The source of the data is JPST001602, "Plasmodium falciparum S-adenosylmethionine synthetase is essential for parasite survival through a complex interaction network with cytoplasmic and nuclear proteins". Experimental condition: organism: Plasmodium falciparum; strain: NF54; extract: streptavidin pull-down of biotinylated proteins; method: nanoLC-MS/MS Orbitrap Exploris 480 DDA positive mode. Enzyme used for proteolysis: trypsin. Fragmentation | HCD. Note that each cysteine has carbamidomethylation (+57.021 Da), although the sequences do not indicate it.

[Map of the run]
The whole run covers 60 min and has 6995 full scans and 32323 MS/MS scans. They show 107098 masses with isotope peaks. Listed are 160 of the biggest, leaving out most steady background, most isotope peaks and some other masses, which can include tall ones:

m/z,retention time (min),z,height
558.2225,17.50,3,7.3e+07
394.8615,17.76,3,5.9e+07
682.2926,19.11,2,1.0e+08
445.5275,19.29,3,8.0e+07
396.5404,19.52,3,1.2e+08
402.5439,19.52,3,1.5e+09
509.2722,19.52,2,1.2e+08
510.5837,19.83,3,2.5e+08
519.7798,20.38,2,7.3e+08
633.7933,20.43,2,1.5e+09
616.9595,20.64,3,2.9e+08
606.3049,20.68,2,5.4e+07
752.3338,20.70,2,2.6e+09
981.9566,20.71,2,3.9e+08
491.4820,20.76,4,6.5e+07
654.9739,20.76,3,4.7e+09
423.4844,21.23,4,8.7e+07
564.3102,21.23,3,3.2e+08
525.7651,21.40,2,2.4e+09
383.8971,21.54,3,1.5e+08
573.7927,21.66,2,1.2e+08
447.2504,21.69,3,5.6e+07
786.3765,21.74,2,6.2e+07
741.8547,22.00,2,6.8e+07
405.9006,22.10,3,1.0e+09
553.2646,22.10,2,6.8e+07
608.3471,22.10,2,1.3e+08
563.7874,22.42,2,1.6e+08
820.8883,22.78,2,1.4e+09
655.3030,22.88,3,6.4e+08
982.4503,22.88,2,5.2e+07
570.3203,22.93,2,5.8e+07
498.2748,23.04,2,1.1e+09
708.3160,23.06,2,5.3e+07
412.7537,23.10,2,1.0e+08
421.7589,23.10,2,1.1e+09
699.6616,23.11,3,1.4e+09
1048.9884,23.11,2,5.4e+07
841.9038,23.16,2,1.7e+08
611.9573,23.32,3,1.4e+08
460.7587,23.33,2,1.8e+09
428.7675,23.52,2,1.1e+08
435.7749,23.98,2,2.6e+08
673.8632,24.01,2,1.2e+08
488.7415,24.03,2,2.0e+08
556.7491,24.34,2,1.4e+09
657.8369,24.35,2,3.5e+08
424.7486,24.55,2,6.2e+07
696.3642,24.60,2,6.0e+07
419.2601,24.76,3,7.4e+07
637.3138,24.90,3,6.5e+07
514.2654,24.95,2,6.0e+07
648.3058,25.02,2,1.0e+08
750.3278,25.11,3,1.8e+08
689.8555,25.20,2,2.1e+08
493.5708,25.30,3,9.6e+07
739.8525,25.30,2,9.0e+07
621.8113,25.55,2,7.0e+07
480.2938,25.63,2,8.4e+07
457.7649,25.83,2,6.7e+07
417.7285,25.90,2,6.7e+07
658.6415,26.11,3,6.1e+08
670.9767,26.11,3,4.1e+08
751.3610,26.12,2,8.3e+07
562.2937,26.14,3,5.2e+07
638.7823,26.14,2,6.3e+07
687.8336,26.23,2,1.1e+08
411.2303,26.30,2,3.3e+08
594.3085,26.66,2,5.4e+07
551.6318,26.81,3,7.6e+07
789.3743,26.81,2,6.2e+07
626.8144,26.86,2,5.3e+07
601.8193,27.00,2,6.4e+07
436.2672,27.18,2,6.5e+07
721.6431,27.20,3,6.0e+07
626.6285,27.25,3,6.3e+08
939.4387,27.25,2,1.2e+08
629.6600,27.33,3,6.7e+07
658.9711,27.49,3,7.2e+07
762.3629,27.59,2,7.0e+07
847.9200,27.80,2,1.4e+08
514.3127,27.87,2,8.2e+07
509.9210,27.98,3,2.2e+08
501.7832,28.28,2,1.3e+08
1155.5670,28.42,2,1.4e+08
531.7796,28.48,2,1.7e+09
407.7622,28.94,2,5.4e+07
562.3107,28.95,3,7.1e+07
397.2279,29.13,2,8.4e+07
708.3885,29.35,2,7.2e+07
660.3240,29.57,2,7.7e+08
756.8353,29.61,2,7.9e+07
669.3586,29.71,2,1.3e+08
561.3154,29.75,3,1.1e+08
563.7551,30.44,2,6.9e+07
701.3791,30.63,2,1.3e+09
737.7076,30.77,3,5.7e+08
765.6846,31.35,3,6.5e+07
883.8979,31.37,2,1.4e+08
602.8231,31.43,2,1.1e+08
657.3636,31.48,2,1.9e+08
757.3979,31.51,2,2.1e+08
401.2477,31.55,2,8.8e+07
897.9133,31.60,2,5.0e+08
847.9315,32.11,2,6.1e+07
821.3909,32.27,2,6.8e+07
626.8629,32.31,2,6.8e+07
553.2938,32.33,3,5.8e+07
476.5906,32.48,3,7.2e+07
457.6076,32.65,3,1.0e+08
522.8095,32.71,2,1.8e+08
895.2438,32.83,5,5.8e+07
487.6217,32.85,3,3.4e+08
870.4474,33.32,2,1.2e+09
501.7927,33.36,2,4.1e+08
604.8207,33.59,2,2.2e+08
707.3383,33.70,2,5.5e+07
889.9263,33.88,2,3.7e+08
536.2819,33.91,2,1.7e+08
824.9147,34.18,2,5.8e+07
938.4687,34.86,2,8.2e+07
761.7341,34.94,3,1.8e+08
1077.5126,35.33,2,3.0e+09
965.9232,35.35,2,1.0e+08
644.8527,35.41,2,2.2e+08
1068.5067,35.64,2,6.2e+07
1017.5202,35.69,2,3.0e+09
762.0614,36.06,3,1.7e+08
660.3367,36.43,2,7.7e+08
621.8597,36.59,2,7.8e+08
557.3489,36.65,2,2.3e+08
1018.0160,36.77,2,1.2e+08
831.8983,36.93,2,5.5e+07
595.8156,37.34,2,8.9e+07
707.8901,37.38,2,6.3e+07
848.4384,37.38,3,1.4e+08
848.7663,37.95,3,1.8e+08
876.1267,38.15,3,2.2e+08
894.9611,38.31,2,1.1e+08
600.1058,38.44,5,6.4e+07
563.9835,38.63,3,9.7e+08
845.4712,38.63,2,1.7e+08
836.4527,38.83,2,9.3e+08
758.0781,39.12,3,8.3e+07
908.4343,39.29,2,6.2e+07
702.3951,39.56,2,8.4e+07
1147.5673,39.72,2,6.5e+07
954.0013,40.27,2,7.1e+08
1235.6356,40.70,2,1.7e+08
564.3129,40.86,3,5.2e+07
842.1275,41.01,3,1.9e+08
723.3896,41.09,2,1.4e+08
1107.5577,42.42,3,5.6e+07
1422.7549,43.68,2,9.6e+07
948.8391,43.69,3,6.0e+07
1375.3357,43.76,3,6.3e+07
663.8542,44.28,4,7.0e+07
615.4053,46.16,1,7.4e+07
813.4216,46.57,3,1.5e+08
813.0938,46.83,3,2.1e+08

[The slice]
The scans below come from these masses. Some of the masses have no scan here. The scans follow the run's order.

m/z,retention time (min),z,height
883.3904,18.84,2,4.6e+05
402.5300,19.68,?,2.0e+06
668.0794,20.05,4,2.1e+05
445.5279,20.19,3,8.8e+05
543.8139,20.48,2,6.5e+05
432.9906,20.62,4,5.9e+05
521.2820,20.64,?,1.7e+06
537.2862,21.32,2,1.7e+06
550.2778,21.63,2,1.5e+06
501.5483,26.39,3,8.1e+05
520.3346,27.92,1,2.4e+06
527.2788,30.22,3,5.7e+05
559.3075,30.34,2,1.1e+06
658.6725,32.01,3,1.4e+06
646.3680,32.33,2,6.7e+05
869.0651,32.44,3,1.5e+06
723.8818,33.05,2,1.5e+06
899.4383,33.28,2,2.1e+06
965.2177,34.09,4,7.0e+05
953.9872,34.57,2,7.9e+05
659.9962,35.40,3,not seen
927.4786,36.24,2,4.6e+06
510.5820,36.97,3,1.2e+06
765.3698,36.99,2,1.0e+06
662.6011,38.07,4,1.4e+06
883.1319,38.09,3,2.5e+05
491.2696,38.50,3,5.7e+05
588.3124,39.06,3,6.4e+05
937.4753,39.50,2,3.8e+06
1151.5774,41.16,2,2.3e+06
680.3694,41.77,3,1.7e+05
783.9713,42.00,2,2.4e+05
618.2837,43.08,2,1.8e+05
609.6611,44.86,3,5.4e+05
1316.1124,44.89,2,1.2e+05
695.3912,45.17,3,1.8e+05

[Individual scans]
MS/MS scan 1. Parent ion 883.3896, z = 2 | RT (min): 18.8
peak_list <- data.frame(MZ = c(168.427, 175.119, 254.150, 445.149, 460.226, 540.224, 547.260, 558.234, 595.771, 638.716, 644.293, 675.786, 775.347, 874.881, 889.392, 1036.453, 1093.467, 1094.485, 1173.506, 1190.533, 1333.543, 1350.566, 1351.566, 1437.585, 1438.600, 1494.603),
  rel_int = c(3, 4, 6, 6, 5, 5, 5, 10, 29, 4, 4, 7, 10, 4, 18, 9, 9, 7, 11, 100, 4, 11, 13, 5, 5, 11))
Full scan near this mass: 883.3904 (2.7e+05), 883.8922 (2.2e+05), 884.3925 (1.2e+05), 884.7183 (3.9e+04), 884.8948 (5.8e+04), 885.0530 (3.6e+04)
Ions assigned: 175.119 y1 +R, 460.226 y4 +GNN, 547.260 y5 +S, 775.347 y7 +NN, 889.392 y8 +N, 1036.453 y9 +F, 1190.533 y11 +PG, 595.771 y11^2, 1350.566 y12 +C, 675.786 y12^2, 1437.585 y13 +S, 1173.506 y11-NH3, 1333.543 y12-NH3, 254.150 b3-H2O, 558.234 b6-H2O, 874.881 p-NH3^2, 1351.566 y12 iso1, 1438.600 y13 iso1
Ranked matches: {"GTIGSCPGFNNNSGNNR": "99%"}

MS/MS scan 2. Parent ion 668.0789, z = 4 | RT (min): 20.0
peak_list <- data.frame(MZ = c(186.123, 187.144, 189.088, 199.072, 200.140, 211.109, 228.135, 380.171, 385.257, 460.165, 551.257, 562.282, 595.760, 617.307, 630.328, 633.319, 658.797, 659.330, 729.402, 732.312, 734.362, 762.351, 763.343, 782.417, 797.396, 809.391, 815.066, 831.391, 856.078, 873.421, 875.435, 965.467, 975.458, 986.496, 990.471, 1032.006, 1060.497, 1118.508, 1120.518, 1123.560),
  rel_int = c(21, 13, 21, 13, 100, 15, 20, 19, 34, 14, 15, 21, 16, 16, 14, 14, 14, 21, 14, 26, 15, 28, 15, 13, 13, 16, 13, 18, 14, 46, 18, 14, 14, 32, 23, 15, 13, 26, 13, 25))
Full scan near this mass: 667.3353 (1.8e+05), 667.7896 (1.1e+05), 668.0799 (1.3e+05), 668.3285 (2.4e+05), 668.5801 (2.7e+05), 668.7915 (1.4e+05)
Ions assigned: 630.328 y5, 873.421 y7 +NE, 986.496 y8 +I, 1123.560 y9 +H, 562.282 y9^2, 975.458 y16^2, 1032.006 y17^2 +I, 228.135 b2 +NI, 617.307 y10-H2O^2, 211.109 b2-NH3, 1060.497 b9-NH3, 200.140 a2
Ranked matches: {"NINQHINENNINQHINENNINR": "90%"}

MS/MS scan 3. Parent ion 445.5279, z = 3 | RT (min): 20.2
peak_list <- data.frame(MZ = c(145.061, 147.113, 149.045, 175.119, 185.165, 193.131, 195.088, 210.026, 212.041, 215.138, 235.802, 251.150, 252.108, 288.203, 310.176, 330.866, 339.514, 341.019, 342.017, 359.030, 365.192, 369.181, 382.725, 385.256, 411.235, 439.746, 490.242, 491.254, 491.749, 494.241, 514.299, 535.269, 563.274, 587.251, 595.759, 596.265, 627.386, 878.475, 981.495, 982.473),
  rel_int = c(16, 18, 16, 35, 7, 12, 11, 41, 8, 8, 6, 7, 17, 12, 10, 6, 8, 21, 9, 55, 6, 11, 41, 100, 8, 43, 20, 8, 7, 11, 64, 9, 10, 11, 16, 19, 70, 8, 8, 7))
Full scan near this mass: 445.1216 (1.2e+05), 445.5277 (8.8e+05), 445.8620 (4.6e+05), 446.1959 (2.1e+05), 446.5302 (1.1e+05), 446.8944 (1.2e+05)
Ions assigned: nothing assigned
Ranked matches: none found

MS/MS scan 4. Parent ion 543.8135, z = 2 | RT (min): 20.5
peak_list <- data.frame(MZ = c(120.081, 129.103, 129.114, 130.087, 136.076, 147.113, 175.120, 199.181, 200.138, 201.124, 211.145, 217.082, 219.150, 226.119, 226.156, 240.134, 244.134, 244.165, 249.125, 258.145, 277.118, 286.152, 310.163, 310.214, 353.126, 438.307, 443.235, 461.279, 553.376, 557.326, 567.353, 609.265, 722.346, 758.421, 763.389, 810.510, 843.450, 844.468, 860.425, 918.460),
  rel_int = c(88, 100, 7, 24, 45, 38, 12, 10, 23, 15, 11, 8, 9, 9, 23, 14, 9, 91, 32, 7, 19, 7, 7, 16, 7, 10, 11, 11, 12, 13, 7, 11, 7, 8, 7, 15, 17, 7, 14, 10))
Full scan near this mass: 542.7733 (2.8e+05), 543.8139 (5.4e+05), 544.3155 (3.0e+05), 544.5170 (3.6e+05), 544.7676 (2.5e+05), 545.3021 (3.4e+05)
Ions assigned: 147.113 y1 +K, 244.165 y2 +P, 553.376 y5 +PLV, 810.510 y7 +EK, 277.118 b2 +FE, 129.103 y1-H2O, 130.087 y1-NH3, 226.156 y2-H2O, 438.307 y4-H2O, 461.279 y8-H2O^2, 249.125 a2, 211.145 internal PL, 240.134 internal EK-H2O, 258.145 internal EK, 310.214 internal PLV, 120.081 Imm-F
Ranked matches: {"FEEKPLVPK": "75%"}

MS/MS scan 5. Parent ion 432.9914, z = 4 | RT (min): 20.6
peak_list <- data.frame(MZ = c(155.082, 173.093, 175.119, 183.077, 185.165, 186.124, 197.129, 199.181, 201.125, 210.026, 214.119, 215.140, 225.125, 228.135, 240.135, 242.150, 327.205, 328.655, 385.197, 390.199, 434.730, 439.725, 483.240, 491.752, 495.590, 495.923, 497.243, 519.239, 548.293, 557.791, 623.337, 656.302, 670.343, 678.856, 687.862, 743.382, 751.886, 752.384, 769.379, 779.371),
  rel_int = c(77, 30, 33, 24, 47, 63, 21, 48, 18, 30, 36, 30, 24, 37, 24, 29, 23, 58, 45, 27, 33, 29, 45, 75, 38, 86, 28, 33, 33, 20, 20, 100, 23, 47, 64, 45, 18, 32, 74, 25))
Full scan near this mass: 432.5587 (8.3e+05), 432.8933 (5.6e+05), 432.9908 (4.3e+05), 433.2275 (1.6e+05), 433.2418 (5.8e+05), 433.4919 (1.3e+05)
Ions assigned: 390.199 y3 +NEK, 623.337 y10^2, 687.862 y11^2 +E, 751.886 y12^2 +Q, 557.791 y9-H2O^2, 678.856 y11-H2O^2, 743.382 y12-NH3^2, 548.293 b9-NH3^2, 199.181 a2, 752.384 y12^2 iso1
Ranked matches: {"ILQELEKEEVKNEK": "90%"}

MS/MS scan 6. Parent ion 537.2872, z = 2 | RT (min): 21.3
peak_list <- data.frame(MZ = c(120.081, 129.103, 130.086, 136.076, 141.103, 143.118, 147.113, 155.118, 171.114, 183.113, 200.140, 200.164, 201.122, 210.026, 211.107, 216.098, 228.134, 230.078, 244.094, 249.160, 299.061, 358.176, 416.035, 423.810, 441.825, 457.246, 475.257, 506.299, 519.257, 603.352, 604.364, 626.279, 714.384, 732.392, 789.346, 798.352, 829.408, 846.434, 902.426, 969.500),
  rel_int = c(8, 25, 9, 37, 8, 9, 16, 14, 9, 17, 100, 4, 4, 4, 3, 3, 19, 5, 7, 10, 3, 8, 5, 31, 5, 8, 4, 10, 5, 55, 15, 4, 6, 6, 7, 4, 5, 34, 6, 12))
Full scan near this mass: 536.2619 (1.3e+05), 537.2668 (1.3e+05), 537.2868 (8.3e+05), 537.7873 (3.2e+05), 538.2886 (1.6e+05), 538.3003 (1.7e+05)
Ions assigned: 147.113 y1 +K, 506.299 y4 +PYV, 603.352 y5 +P, 732.392 y6 +E, 846.434 y7 +N, 228.134 b2 +NI, 129.103 y1-H2O, 130.086 y1-NH3, 714.384 y6-H2O, 829.408 y7-NH3, 211.107 b2-NH3, 200.140 a2, 216.098 internal NE-CO, 244.094 internal NE, 358.176 internal PPY, 457.246 internal PPYV, 136.076 Imm-Y
Ranked matches: {"NINEPPYVK": "99%"}

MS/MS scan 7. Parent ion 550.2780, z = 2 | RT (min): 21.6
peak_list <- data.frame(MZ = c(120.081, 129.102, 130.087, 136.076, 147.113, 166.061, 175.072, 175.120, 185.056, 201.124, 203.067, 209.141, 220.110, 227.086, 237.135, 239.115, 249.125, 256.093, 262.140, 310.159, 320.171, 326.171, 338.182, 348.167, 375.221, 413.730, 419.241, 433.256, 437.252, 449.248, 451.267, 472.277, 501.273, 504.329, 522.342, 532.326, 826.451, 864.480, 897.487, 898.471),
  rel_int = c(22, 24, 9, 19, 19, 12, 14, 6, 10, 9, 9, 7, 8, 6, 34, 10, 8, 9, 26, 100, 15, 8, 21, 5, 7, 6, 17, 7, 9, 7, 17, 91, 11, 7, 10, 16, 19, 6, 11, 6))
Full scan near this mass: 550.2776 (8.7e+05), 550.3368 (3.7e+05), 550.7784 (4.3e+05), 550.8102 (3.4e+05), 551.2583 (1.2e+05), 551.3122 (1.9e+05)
Ions assigned: 147.113 y1 +K, 262.140 y2 +D, 375.221 y3 +L, 472.277 y4 +P, 826.451 y5 +K[Biotin], 413.730 y5^2, 897.487 y6 +A, 449.248 y6^2, 203.067 b2 +DS, 129.102 y1-H2O, 130.087 y1-NH3, 185.056 b2-H2O, 256.093 b3-H2O, 175.072 a2, 326.171 internal PLD
Ranked matches: {"DSAK[Biotin]PLDK": "90%"}

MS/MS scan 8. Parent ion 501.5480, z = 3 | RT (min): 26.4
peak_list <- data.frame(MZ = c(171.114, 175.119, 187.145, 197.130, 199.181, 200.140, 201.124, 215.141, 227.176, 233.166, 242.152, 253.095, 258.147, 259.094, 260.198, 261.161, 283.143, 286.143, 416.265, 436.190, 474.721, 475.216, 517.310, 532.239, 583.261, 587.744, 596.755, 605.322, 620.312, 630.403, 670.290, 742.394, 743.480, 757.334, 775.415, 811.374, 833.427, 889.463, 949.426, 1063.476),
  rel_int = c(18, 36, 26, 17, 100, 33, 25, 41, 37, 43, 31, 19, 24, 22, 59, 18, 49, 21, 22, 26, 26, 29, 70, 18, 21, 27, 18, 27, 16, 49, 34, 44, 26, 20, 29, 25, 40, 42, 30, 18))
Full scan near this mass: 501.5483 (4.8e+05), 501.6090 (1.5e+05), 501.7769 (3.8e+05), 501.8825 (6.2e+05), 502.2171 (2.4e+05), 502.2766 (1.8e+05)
Ions assigned: 436.190 y3 +CEK, 583.261 y4 +F, 811.374 y6 +DL, 474.721 y7^2 +H, 532.239 y8^2 +D, 596.755 y9^2 +E, 670.290 y10^2 +F, 258.147 y2-H2O
Ranked matches: {"YFEDHDLFCEK": "99%"}

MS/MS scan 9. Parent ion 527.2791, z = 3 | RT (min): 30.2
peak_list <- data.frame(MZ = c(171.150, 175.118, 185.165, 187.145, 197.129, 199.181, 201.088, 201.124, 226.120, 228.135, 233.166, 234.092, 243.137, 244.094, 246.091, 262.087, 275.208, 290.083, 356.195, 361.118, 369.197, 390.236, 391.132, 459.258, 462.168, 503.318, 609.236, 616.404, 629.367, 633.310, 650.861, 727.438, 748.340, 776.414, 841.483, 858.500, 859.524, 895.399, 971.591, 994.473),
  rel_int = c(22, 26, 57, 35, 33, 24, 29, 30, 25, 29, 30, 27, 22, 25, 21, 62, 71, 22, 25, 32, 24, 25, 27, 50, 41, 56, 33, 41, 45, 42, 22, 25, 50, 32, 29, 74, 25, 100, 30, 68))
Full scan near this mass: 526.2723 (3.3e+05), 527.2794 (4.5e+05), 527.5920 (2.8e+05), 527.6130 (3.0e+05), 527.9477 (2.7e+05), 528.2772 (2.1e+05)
Ions assigned: 275.208 y2 +KK, 390.236 y3 +D, 503.318 y4 +I, 616.404 y5 +I, 858.500 y7 +NQ, 971.591 y8 +I, 262.087 b2 +TC, 391.132 b3 +E, 462.168 b4 +A, 609.236 b5 +F, 727.438 y6-NH3, 841.483 y7-NH3, 650.861 y11-H2O^2, 234.092 a2, 356.195 internal INQ, 361.118 internal CEA
Ranked matches: {"TCEAFINQIIDKK": "99%"}

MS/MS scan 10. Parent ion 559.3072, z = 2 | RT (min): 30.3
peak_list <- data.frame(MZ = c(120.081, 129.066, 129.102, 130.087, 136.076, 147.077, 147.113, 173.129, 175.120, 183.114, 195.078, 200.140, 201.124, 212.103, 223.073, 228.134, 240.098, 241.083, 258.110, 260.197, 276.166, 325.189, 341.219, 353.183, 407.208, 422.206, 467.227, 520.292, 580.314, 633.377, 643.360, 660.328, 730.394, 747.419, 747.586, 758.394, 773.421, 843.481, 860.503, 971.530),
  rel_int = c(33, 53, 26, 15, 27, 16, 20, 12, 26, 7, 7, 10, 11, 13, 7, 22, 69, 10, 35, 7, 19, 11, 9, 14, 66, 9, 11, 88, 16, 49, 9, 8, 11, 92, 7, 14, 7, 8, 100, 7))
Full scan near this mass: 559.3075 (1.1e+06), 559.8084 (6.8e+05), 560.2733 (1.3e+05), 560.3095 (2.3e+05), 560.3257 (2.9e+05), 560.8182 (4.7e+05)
Ions assigned: 175.120 y1 +R, 276.166 y2 +T, 407.208 y3 +M, 520.292 y4 +L, 633.377 y5 +L, 747.419 y6 +N, 860.503 y7 +L, 258.110 b2 +EQ, 730.394 y6-NH3, 843.481 y7-NH3, 971.530 y8-NH3, 240.098 b2-H2O, 241.083 b2-NH3, 353.183 b3-H2O, 467.227 b4-H2O, 580.314 b5-H2O, 200.140 internal LN-CO, 228.134 internal LN, 341.219 internal LNL
Ranked matches: {"EQLNLLMTR": "99%"}

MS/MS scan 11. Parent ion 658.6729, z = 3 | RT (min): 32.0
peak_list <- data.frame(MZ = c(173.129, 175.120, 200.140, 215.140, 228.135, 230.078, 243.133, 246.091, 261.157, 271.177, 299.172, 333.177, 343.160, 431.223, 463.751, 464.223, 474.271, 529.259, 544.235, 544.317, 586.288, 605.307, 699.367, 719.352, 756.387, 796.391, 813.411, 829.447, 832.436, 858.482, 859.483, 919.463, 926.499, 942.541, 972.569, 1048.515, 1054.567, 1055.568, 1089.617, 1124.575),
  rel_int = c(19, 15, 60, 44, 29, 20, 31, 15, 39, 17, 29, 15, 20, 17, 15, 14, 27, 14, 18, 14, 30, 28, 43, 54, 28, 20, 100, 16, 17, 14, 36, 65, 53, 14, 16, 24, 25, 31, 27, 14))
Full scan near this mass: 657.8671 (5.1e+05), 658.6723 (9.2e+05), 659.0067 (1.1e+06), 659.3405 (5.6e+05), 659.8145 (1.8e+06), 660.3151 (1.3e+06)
Ions assigned: 261.157 y2 +NK, 474.271 y4 +NV, 605.307 y5 +M, 719.352 y6 +N, 832.436 y7 +L, 919.463 y8 +S, 1048.515 y9 +E, 529.259 b5, 586.288 b6 +G, 699.367 b7 +L, 813.411 b8 +N, 926.499 b9 +L, 463.751 b9^2, 796.391 b8-NH3, 1124.575 b11-H2O, 200.140 internal LN-CO, 215.140 internal LE-CO, 228.135 internal LN, 243.133 internal LE, 246.091 internal NM
Ranked matches: {"KGDIDGLNLESLNMNVNK": "99%"}

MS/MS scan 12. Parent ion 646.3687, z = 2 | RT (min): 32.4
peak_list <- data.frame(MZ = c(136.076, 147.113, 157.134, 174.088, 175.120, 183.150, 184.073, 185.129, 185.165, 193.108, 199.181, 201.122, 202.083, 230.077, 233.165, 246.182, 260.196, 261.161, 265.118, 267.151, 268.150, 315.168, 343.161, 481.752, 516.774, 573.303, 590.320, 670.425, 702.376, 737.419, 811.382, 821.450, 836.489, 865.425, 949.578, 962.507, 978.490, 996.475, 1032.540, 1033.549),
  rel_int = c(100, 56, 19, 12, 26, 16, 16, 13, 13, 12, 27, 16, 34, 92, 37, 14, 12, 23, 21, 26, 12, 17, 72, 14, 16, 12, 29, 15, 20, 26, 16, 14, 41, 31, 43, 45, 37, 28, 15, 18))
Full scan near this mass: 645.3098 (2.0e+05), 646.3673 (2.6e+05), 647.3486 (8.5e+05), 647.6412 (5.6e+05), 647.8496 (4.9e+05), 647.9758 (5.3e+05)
Ions assigned: 147.113 y1 +K, 246.182 y2 +V, 737.419 y6, 836.489 y7 +V, 949.578 y8 +L, 230.077 b2 +ND, 343.161 b3 +I, 202.083 a2, 315.168 a3, 265.118 internal TY, 136.076 Imm-Y
Ranked matches: {"NDILVNTYLVK": "99%"}

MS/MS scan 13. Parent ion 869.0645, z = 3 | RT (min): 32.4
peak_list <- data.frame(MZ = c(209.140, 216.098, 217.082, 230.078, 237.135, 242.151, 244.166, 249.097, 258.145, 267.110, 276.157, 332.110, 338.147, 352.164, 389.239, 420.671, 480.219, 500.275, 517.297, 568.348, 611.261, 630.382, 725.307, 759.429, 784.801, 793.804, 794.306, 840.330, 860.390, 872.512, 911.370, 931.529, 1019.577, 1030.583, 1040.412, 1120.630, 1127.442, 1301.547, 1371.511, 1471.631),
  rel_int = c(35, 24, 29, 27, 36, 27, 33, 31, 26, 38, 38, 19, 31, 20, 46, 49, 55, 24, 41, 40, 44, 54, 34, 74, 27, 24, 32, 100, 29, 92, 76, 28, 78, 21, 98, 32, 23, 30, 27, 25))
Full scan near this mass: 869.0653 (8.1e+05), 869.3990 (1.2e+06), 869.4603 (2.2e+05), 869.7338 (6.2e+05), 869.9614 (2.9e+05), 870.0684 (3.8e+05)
Ions assigned: 276.157 y2 +EK, 389.239 y3 +L, 517.297 y4 +Q, 630.382 y5 +L, 759.429 y6 +E, 872.512 y7 +L, 1019.577 y8 +F, 1120.630 y9 +T, 237.135 b2 +HV, 352.164 b3 +D, 480.219 b4 +Q, 611.261 b5 +M, 725.307 b6 +N, 840.330 b7 +D, 420.671 b7^2, 911.370 b8 +A, 1040.412 b9 +E, 1127.442 b10 +S, 1371.511 b12 +ED, 793.804 b14^2 +NT, 258.145 y2-H2O, 500.275 y4-NH3, 784.801 b14-H2O^2, 209.140 a2, 216.098 internal NT, 217.082 internal ES, 230.078 internal ND, 242.151 internal LQ, 332.110 internal SED, 794.306 b14^2 iso1
Ranked matches: {"HVDQMNDAESEDNTFLELQLEK": "99%"}

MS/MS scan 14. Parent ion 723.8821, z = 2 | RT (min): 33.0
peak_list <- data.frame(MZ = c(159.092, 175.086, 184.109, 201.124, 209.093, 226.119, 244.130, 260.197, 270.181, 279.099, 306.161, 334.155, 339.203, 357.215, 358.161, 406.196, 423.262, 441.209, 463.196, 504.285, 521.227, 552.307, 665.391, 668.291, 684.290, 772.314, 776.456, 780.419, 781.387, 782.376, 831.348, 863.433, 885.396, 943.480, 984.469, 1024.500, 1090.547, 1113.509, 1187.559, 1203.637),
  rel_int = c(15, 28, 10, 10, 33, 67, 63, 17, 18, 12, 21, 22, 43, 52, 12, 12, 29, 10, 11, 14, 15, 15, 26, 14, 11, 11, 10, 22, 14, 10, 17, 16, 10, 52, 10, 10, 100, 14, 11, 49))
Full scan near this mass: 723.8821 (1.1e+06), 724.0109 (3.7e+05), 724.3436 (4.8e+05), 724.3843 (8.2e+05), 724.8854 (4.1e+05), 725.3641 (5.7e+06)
Ions assigned: 260.197 y2 +IK, 423.262 y3 +Y, 552.307 y4 +E, 665.391 y5 +I, 780.419 y6 +D, 943.480 y7 +Y, 1090.547 y8 +F, 1203.637 y9 +L, 244.130 b2 +DK, 357.215 b3 +L, 504.285 b4 +F, 782.376 b6 +YD, 1024.500 b8 +IE, 1187.559 b9 +Y, 226.119 b2-H2O, 339.203 b3-H2O, 279.099 internal YD, 358.161 internal DIE, 406.196 internal IEY, 521.227 internal YDIE
Ranked matches: {"DKLFYDIEYIK": "99%"}

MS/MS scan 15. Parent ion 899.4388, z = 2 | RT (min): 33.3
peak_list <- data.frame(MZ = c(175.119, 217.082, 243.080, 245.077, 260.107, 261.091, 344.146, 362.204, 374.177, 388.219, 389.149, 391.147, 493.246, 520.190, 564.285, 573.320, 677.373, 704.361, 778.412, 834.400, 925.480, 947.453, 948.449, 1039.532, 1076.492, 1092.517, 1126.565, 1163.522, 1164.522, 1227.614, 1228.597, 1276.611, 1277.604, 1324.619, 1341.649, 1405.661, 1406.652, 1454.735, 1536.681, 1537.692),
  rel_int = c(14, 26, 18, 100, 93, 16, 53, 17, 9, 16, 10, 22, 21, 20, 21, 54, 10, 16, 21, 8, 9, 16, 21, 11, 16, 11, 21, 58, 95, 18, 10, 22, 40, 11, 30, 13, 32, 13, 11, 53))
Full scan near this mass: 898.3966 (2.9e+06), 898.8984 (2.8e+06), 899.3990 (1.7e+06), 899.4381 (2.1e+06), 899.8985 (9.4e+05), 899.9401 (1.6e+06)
Ions assigned: 362.204 y3 +TNK, 493.246 y4 +M, 564.285 y5 +A, 677.373 y6 +L, 778.412 y7 +T, 925.480 y8 +F, 1039.532 y9 +N, 1126.565 y10 +S, 1227.614 y11 +T, 1341.649 y12 +N, 1454.735 y13 +L, 245.077 b2 +DE, 344.146 b3 +V, 1324.619 y12-NH3, 217.082 a2
Ranked matches: {"DEVLNTSNFTLAMTNK": "99%"}

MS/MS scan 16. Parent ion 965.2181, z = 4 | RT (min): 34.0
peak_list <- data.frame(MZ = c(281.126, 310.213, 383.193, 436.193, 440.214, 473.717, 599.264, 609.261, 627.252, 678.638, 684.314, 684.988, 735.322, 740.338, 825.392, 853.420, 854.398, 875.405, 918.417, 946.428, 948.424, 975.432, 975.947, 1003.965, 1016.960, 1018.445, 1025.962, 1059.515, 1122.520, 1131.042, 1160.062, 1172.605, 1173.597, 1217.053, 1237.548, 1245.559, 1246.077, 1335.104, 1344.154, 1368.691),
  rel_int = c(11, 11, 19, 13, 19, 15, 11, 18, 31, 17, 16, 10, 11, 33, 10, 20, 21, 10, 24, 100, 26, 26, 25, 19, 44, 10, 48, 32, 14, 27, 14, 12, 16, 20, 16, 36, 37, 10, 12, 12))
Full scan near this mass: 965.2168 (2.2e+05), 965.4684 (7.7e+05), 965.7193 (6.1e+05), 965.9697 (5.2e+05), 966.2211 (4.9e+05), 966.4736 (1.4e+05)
Ions assigned: nothing assigned
Ranked matches: not identified

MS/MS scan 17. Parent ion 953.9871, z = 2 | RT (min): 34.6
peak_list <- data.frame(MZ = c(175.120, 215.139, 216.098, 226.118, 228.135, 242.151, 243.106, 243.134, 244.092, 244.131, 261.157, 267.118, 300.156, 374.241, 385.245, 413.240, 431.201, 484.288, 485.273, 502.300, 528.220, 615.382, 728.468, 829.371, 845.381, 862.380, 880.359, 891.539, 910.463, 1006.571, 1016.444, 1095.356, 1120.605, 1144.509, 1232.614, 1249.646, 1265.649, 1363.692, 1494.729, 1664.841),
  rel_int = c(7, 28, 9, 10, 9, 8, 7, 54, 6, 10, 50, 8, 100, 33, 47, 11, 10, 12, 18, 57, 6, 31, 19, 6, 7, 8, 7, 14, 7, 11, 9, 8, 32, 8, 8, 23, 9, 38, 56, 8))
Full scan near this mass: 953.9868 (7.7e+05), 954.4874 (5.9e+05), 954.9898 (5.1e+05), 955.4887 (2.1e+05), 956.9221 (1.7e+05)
Ions assigned: 261.157 y2 +NK, 374.241 y3 +I, 502.300 y4 +Q, 615.382 y5 +I, 728.468 y6 +L, 891.539 y7 +Y, 1006.571 y8 +D, 1120.605 y9 +N, 1249.646 y10 +E, 1363.692 y11 +N, 1494.729 y12 +M, 1664.841 y14 +GI, 243.134 b2 +LE, 300.156 b3 +G, 413.240 b4 +I, 1016.444 b9, 244.131 y2-NH3, 484.288 y4-H2O, 485.273 y4-NH3, 1232.614 y10-NH3, 215.139 a2, 385.245 a4, 216.098 internal NE-CO, 228.135 internal IN, 242.151 internal IQ, 244.092 internal NE, 431.201 internal EGIM
Ranked matches: {"LEGIMNENDYLIQINK": "99%"}

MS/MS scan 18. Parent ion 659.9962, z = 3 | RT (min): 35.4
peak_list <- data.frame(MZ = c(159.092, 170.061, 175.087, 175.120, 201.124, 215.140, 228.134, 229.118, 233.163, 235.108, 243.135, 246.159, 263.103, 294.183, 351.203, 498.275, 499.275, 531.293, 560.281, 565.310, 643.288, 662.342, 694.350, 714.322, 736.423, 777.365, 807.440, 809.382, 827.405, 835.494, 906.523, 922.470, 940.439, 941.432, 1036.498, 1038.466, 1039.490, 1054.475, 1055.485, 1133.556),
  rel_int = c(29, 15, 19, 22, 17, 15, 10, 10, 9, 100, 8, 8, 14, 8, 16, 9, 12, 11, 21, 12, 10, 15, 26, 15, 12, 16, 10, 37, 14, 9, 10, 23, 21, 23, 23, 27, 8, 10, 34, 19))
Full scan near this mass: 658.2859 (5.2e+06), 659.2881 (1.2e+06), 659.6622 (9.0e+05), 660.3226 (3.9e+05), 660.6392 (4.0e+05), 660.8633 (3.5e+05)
Ions assigned: 175.120 y1 +R, 565.310 y4 +YVQ, 694.350 y5 +E, 809.382 y6 +D, 922.470 y7 +I, 643.288 b5, 714.322 b6 +A, 827.405 b7 +I, 1133.556 y9-NH3
Ranked matches: {"ETFHQAILDIDEYVQR picked at isotope +1": "99%"}

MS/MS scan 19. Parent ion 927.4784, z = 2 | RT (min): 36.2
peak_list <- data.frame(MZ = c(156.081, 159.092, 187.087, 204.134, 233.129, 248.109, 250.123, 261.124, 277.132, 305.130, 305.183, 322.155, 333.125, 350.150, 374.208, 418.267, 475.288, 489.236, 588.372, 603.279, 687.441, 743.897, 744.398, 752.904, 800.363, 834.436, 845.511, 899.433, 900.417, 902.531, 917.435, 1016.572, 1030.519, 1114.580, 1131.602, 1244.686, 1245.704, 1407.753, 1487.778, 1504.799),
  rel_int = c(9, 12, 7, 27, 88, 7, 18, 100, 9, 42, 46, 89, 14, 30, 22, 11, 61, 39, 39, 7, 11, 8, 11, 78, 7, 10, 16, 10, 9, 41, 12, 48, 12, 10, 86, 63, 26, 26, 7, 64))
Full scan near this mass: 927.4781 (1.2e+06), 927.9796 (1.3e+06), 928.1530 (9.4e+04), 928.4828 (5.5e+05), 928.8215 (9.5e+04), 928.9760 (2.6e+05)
Ions assigned: 204.134 y2 +GK, 305.183 y3 +T, 418.267 y4 +L, 475.288 y5 +G, 588.372 y6 +I, 687.441 y7 +V, 845.511 y9 +GT, 902.531 y10 +G, 1016.572 y11 +N, 1131.602 y12 +D, 1244.686 y13 +I, 1407.753 y14 +Y, 1504.799 y15 +P, 752.904 y15^2, 834.436 y16^2 +Y, 350.150 b2 +WY, 1114.580 y12-NH3, 1487.778 y15-NH3, 743.897 y15-H2O^2, 744.398 y15-NH3^2, 322.155 a2, 233.129 internal YP-CO, 261.124 internal YP, 374.208 internal PYI, 489.236 internal PYID, 603.279 internal PYIDN, 159.092 Imm-W
Ranked matches: {"WYPYIDNGGTVIGLTGK": "99%"}

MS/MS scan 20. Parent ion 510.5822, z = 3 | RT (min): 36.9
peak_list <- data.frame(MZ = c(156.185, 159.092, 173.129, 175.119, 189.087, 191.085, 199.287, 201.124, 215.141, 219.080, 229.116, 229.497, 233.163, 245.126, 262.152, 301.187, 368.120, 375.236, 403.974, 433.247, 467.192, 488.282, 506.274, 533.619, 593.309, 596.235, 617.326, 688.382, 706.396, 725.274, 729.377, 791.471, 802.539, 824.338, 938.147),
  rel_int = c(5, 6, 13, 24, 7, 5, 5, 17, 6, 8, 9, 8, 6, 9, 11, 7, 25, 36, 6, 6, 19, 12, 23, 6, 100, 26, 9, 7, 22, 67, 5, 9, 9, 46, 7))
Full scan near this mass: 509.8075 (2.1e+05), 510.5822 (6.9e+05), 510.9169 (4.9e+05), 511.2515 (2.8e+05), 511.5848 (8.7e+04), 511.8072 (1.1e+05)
Ions assigned: 175.119 y1 +R, 262.152 y2 +S, 375.236 y3 +L, 506.274 y4 +M, 593.309 y5 +S, 706.396 y6 +L, 368.120 b3 +DDH, 467.192 b4 +V, 596.235 b5 +E, 725.274 b6 +E, 824.338 b7 +V, 245.126 y2-NH3, 688.382 y6-H2O, 173.129 internal LS-CO, 191.085 internal SM-CO, 201.124 internal LS, 219.080 internal SM
Ranked matches: {"DDHVEEVLSMLSR": "99%"}

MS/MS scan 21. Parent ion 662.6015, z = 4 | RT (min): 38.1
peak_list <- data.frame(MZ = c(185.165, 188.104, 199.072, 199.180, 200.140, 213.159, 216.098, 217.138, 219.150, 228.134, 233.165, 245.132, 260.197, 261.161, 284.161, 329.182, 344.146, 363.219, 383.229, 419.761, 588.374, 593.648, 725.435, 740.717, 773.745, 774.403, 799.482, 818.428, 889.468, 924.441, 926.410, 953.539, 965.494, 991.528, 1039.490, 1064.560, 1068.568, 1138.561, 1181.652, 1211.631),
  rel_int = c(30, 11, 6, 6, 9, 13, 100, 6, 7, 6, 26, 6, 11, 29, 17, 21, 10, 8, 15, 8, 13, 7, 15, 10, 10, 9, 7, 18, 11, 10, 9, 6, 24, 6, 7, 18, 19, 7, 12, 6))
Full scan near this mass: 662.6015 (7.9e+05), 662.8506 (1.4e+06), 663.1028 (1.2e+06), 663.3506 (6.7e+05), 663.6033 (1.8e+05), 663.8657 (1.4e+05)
Ions assigned: 260.197 y2 +LK, 588.374 y5 +TNI, 725.435 y6 +H, 363.219 y6^2, 419.761 y7^2 +I, 953.539 y8 +D, 1068.568 y9 +D, 1181.652 y10 +I, 889.468 y15^2, 740.717 y19^3, 773.745 y20^3 +V, 216.098 b2 +TN, 329.182 b3 +I, 199.072 b2-NH3, 188.104 a2, 185.165 internal IV-CO, 200.140 internal NI-CO, 213.159 internal IV, 217.138 internal ML-CO, 228.134 internal NI, 245.132 internal ML, 344.146 internal LDD
Ranked matches: {"TNIVLDDVHTNMLIDDIHTNILK": "99%"}

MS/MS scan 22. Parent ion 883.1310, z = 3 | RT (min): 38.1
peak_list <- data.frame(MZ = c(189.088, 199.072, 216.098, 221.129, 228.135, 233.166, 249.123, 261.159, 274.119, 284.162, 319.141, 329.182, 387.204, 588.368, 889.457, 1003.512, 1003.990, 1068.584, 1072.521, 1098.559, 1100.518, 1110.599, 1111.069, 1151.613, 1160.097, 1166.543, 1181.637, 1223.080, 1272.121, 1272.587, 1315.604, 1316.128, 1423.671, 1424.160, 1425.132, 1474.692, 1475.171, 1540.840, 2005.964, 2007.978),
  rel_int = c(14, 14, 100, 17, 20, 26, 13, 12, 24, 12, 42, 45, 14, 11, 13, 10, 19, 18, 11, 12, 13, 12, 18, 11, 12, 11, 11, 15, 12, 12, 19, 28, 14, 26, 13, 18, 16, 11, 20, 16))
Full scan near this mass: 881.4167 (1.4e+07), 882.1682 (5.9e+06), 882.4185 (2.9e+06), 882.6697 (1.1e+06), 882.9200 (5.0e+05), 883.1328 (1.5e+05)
Same neutral mass as scan 21, at another charge and at about the same time. Shared peaks include scan 21's b2, b3, y5, y9, y10 and y15^2.
Ions assigned: 588.368 y5, 1068.584 y9, 1181.637 y10 +I, 889.457 y15^2, 1160.097 y20^2, 216.098 b2 +TN, 329.182 b3 +I, 1151.613 y20-NH3^2, 199.072 b2-NH3, 1072.521 b19-NH3^2
Ranked matches: {"TNIVLDDVHTNMLIDDIHTNILK": "90%"}

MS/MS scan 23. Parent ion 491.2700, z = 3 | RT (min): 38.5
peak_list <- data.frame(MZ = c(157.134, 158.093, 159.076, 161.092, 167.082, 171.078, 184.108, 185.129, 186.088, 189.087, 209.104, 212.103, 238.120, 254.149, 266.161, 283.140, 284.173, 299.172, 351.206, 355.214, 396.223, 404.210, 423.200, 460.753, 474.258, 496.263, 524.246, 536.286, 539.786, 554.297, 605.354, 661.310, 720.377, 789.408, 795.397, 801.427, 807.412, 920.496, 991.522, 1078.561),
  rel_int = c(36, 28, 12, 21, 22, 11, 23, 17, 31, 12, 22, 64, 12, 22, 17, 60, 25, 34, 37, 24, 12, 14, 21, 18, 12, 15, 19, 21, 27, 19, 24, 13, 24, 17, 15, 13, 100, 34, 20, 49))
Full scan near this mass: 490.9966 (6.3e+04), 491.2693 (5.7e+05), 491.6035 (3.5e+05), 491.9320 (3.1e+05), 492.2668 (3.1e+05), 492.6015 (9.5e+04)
Ions assigned: 351.206 y3 +FGK, 801.427 y7, 189.087 b2 +TS, 171.078 b2-H2O, 161.092 a2
Ranked matches: {"TSAINALAHELFGK": "60%"}

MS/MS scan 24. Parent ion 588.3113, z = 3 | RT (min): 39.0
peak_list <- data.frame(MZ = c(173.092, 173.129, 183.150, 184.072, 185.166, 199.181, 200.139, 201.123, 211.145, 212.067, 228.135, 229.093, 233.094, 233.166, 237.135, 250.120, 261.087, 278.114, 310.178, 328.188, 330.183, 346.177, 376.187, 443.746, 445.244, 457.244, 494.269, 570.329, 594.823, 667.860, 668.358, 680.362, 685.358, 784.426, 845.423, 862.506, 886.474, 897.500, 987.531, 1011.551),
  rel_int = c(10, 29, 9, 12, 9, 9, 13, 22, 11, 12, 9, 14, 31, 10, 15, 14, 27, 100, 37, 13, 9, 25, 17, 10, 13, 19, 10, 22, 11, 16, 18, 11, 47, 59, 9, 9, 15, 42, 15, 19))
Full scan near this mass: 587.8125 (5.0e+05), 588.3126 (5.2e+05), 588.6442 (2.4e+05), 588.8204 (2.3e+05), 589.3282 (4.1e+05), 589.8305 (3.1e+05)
Ions assigned: 886.474 y7, 443.746 y7^2, 987.531 y8 +T, 494.269 y8^2, 667.860 y11^2 +FSI, 229.093 b2 +NN, 212.067 b2-NH3, 668.358 y11^2 iso1
Ranked matches: {"NNSLFSITHDFINLK": "90%"}
Probable co-eluting peptide: YNIVDLFYK, 2+, precursor 587.81. Ions: 278.114 b2, 310.178 y2, 457.244 y3, 570.329 y4, 685.358 y5, 784.426 y6, 1011.551 y8

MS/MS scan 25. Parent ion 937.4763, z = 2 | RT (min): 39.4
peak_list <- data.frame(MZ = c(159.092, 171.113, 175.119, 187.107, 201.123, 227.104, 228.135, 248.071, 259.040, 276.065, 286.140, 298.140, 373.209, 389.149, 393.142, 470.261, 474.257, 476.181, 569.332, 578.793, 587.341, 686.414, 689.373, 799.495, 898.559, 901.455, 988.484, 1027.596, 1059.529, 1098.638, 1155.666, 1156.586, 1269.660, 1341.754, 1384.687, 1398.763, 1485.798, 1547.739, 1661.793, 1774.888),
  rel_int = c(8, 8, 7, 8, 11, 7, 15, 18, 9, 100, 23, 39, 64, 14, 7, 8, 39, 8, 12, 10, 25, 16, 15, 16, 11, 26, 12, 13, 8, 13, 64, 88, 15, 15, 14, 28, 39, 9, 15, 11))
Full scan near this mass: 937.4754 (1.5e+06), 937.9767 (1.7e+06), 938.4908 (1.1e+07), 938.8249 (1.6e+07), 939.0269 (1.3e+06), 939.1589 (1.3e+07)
Ions assigned: 373.209 y3 +PEK, 474.257 y4 +T, 587.341 y5 +L, 686.414 y6 +V, 799.495 y7 +L, 898.559 y8 +V, 1027.596 y9 +E, 1098.638 y10 +A, 1155.666 y11 +G, 1341.754 y12 +W, 1398.763 y13 +G, 1485.798 y14 +S, 276.065 b2 +DC, 389.149 b3 +I, 476.181 b4 +S, 569.332 y5-H2O, 248.071 a2, 201.123 internal IS, 227.104 internal PE, 159.092 Imm-W
Ranked matches: {"DCISGWGAEVLVLTPEK": "99%"}

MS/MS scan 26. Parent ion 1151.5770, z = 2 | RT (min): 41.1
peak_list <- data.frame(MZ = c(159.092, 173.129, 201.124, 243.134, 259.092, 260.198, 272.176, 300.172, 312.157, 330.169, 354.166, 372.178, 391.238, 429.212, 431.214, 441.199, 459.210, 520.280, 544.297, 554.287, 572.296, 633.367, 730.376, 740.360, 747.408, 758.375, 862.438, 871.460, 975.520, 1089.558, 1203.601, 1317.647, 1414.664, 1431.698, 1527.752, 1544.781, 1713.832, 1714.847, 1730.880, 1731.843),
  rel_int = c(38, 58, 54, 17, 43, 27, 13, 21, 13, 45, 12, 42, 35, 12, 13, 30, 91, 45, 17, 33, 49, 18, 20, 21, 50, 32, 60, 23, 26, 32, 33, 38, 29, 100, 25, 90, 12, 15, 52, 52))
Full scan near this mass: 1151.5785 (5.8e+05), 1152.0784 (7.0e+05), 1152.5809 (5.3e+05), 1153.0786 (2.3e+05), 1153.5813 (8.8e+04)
Ions assigned: 260.198 y2 +IK, 391.238 y3 +M, 520.280 y4 +E, 633.367 y5 +L, 747.408 y6 +N, 862.438 y7 +D, 975.520 y8 +I, 1089.558 y9 +N, 1203.601 y10 +N, 1317.647 y11 +N, 1431.698 y12 +N, 1544.781 y13 +L, 201.124 b2 +SL, 330.169 b3 +E, 459.210 b4 +E, 572.296 b5 +L, 758.375 b6 +W, 871.460 b7 +L, 730.376 y6-NH3, 1414.664 y12-NH3, 1527.752 y13-NH3, 1713.832 y14-NH3, 312.157 b3-H2O, 441.199 b4-H2O, 554.287 b5-H2O, 740.360 b6-H2O, 173.129 a2, 431.214 a4, 544.297 a5, 243.134 internal LE, 259.092 internal EE, 272.176 internal LW-CO, 300.172 internal LW, 354.166 internal LEE-H2O, 372.178 internal LEE, 429.212 internal ELW, 159.092 Imm-W, 1714.847 y14-NH3 iso1
Ranked matches: {"SLEELWLNNNNIDNLEMIK": "99%"}

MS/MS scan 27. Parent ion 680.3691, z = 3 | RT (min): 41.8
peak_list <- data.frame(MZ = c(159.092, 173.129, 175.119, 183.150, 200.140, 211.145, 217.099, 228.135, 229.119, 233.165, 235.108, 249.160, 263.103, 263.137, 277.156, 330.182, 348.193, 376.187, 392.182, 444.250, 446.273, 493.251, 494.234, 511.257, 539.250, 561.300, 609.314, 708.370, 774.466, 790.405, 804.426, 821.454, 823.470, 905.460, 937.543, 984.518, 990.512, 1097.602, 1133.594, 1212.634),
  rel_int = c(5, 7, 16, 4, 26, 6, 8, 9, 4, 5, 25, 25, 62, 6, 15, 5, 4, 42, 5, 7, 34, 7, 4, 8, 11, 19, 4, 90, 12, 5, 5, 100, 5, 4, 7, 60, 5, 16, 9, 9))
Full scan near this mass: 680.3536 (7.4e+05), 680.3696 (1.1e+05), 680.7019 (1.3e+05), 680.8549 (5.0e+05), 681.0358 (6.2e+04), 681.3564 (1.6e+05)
Ions assigned: nothing assigned
Ranked matches: none found
Part of the spectrum fits: FDLYIFDASIR, 2+, precursor 680.35. Ions: 175.119 y1, 263.103 b2, 376.187 b3, 446.273 y4, 539.250 b4, 561.300 y5, 708.370 y6, 821.454 y7, 984.518 y8, 1097.602 y9, 1212.634 y10

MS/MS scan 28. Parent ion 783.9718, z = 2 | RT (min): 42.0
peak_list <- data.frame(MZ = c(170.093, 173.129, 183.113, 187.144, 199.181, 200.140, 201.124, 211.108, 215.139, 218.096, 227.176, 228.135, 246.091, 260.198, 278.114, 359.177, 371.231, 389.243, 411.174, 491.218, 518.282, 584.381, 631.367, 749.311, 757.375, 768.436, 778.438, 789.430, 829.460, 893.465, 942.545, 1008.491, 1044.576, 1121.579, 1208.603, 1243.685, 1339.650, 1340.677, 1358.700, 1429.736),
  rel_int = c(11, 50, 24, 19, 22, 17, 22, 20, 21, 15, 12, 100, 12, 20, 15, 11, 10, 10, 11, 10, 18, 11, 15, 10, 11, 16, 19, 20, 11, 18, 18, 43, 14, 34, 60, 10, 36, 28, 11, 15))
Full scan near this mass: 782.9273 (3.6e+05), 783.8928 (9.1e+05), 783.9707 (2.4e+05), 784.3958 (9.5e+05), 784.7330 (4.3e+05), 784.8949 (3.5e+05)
Ions assigned: 260.198 y2 +LK, 584.381 y5 +PNI, 829.460 y7 +NM, 942.545 y8 +I, 227.176 b2 +LI, 199.181 a2
Ranked matches: {"LISPTIINMPNILK": "90%"}

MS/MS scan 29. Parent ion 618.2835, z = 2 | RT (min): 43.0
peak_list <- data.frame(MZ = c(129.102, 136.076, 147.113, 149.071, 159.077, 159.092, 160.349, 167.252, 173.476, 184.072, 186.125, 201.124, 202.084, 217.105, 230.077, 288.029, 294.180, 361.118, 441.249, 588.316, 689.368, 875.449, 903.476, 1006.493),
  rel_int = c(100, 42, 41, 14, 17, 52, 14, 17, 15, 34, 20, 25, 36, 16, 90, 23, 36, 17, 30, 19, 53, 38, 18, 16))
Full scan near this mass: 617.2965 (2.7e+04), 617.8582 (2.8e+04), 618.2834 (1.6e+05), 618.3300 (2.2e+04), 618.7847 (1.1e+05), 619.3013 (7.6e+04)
Ions assigned: 147.113 y1 +K, 294.180 y2 +F, 441.249 y3 +F, 588.316 y4 +F, 689.368 y5 +T, 875.449 y6 +W, 1006.493 y7 +M, 230.077 b2 +ND, 361.118 b3 +M, 129.102 y1-H2O, 202.084 a2, 159.092 Imm-W
Ranked matches: {"NDMWTFFFK": "99%"}

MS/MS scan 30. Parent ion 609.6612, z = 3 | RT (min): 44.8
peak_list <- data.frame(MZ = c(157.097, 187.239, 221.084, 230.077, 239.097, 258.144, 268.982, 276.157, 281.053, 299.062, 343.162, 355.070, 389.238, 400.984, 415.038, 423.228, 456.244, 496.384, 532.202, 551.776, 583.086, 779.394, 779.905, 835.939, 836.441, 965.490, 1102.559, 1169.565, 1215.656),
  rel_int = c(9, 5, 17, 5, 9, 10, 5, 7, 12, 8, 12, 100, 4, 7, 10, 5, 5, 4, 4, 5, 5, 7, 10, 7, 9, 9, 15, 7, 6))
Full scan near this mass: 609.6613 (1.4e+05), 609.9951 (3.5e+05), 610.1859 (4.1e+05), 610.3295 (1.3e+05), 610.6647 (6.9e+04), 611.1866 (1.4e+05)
Ions assigned: 276.157 y2 +EK, 389.238 y3 +I, 965.490 y8, 1102.559 y9 +H, 551.776 y9^2, 1215.656 y10 +L, 779.394 y13^2 +DNL, 835.939 y14^2 +L, 157.097 b2 +GV, 258.144 y2-H2O, 423.228 b8-NH3^2, 343.162 internal LDN, 456.244 internal LDNL, 836.441 y14^2 iso1
Ranked matches: {"GVLDNLLHNSFDLIEK": "90%"}

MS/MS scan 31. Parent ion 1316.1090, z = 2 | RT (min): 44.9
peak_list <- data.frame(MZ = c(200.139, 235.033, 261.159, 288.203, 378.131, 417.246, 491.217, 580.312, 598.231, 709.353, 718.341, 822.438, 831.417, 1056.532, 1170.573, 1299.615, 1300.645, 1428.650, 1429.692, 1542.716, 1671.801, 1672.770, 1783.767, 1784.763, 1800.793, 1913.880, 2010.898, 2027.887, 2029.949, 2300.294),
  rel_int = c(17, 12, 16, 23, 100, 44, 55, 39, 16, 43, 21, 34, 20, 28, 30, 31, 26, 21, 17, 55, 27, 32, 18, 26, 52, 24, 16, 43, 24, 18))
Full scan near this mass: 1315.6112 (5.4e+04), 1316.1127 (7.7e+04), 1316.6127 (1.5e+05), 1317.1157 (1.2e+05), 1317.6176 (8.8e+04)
Ions assigned: 288.203 y2 +IR, 417.246 y3 +E, 580.312 y4 +Y, 709.353 y5 +E, 822.438 y6 +L, 1056.532 y8 +SF, 1170.573 y9 +N, 1299.615 y10 +E, 1428.650 y11 +E, 1542.716 y12 +N, 1800.793 y14 +EE, 1913.880 y15 +L, 2027.887 y16 +N, 378.131 b3 +DDF, 491.217 b4 +L, 718.341 b6 +LN, 831.417 b7 +L, 1783.767 y14-NH3, 2010.898 y16-NH3, 261.159 internal FL, 1784.763 y14-NH3 iso1
Ranked matches: {"DDFLLNLEENEENSFLEYEIR": "99%"}

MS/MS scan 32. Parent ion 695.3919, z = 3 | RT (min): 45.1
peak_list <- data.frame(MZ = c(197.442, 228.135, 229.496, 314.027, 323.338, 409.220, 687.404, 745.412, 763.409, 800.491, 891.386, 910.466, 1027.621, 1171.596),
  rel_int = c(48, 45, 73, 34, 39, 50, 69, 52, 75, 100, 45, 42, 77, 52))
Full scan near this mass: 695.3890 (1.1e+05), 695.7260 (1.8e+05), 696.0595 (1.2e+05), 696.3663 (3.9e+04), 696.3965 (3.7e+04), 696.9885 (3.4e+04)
Ions assigned: 687.404 y6, 800.491 y7 +L, 1027.621 y10 +GGL, 409.220 b4, 763.409 b8, 910.466 b9 +F, 1171.596 b12 +FGG, 745.412 b8-H2O, 228.135 internal GGL
Ranked matches: {"SHIAPVASFFGGLLAQEVIK": "90%"}

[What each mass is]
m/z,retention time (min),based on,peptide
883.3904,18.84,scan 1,GTIGSCPGFNNNSGNNR
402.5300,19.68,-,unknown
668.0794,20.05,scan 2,NINQHINENNINQHINENNINR
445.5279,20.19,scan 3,unknown
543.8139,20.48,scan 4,FEEKPLVPK (uncertain)
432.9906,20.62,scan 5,ILQELEKEEVKNEK
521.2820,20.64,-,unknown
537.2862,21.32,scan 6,NINEPPYVK
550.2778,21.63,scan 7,DSAK[Biotin]PLDK
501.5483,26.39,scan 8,YFEDHDLFCEK
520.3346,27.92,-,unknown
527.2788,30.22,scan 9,TCEAFINQIIDKK
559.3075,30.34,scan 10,EQLNLLMTR
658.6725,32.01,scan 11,KGDIDGLNLESLNMNVNK
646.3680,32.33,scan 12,NDILVNTYLVK
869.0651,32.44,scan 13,HVDQMNDAESEDNTFLELQLEK
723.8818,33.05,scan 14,DKLFYDIEYIK
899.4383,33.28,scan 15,DEVLNTSNFTLAMTNK
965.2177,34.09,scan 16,unknown
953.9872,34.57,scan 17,LEGIMNENDYLIQINK
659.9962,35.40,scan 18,ETFHQAILDIDEYVQR picked at isotope +1
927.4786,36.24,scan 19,WYPYIDNGGTVIGLTGK
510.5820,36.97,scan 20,DDHVEEVLSMLSR
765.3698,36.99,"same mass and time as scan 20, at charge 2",DDHVEEVLSMLSR
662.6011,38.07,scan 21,TNIVLDDVHTNMLIDDIHTNILK
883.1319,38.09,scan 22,TNIVLDDVHTNMLIDDIHTNILK
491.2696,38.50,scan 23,TSAINALAHELFGK (uncertain)
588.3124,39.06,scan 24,NNSLFSITHDFINLK
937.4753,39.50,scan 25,DCISGWGAEVLVLTPEK
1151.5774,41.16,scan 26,SLEELWLNNNNIDNLEMIK
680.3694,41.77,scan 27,unknown
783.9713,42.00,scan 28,LISPTIINMPNILK
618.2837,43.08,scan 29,NDMWTFFFK
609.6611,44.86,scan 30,GVLDNLLHNSFDLIEK
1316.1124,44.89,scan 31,DDFLLNLEENEENSFLEYEIR
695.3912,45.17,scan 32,SHIAPVASFFGGLLAQEVIK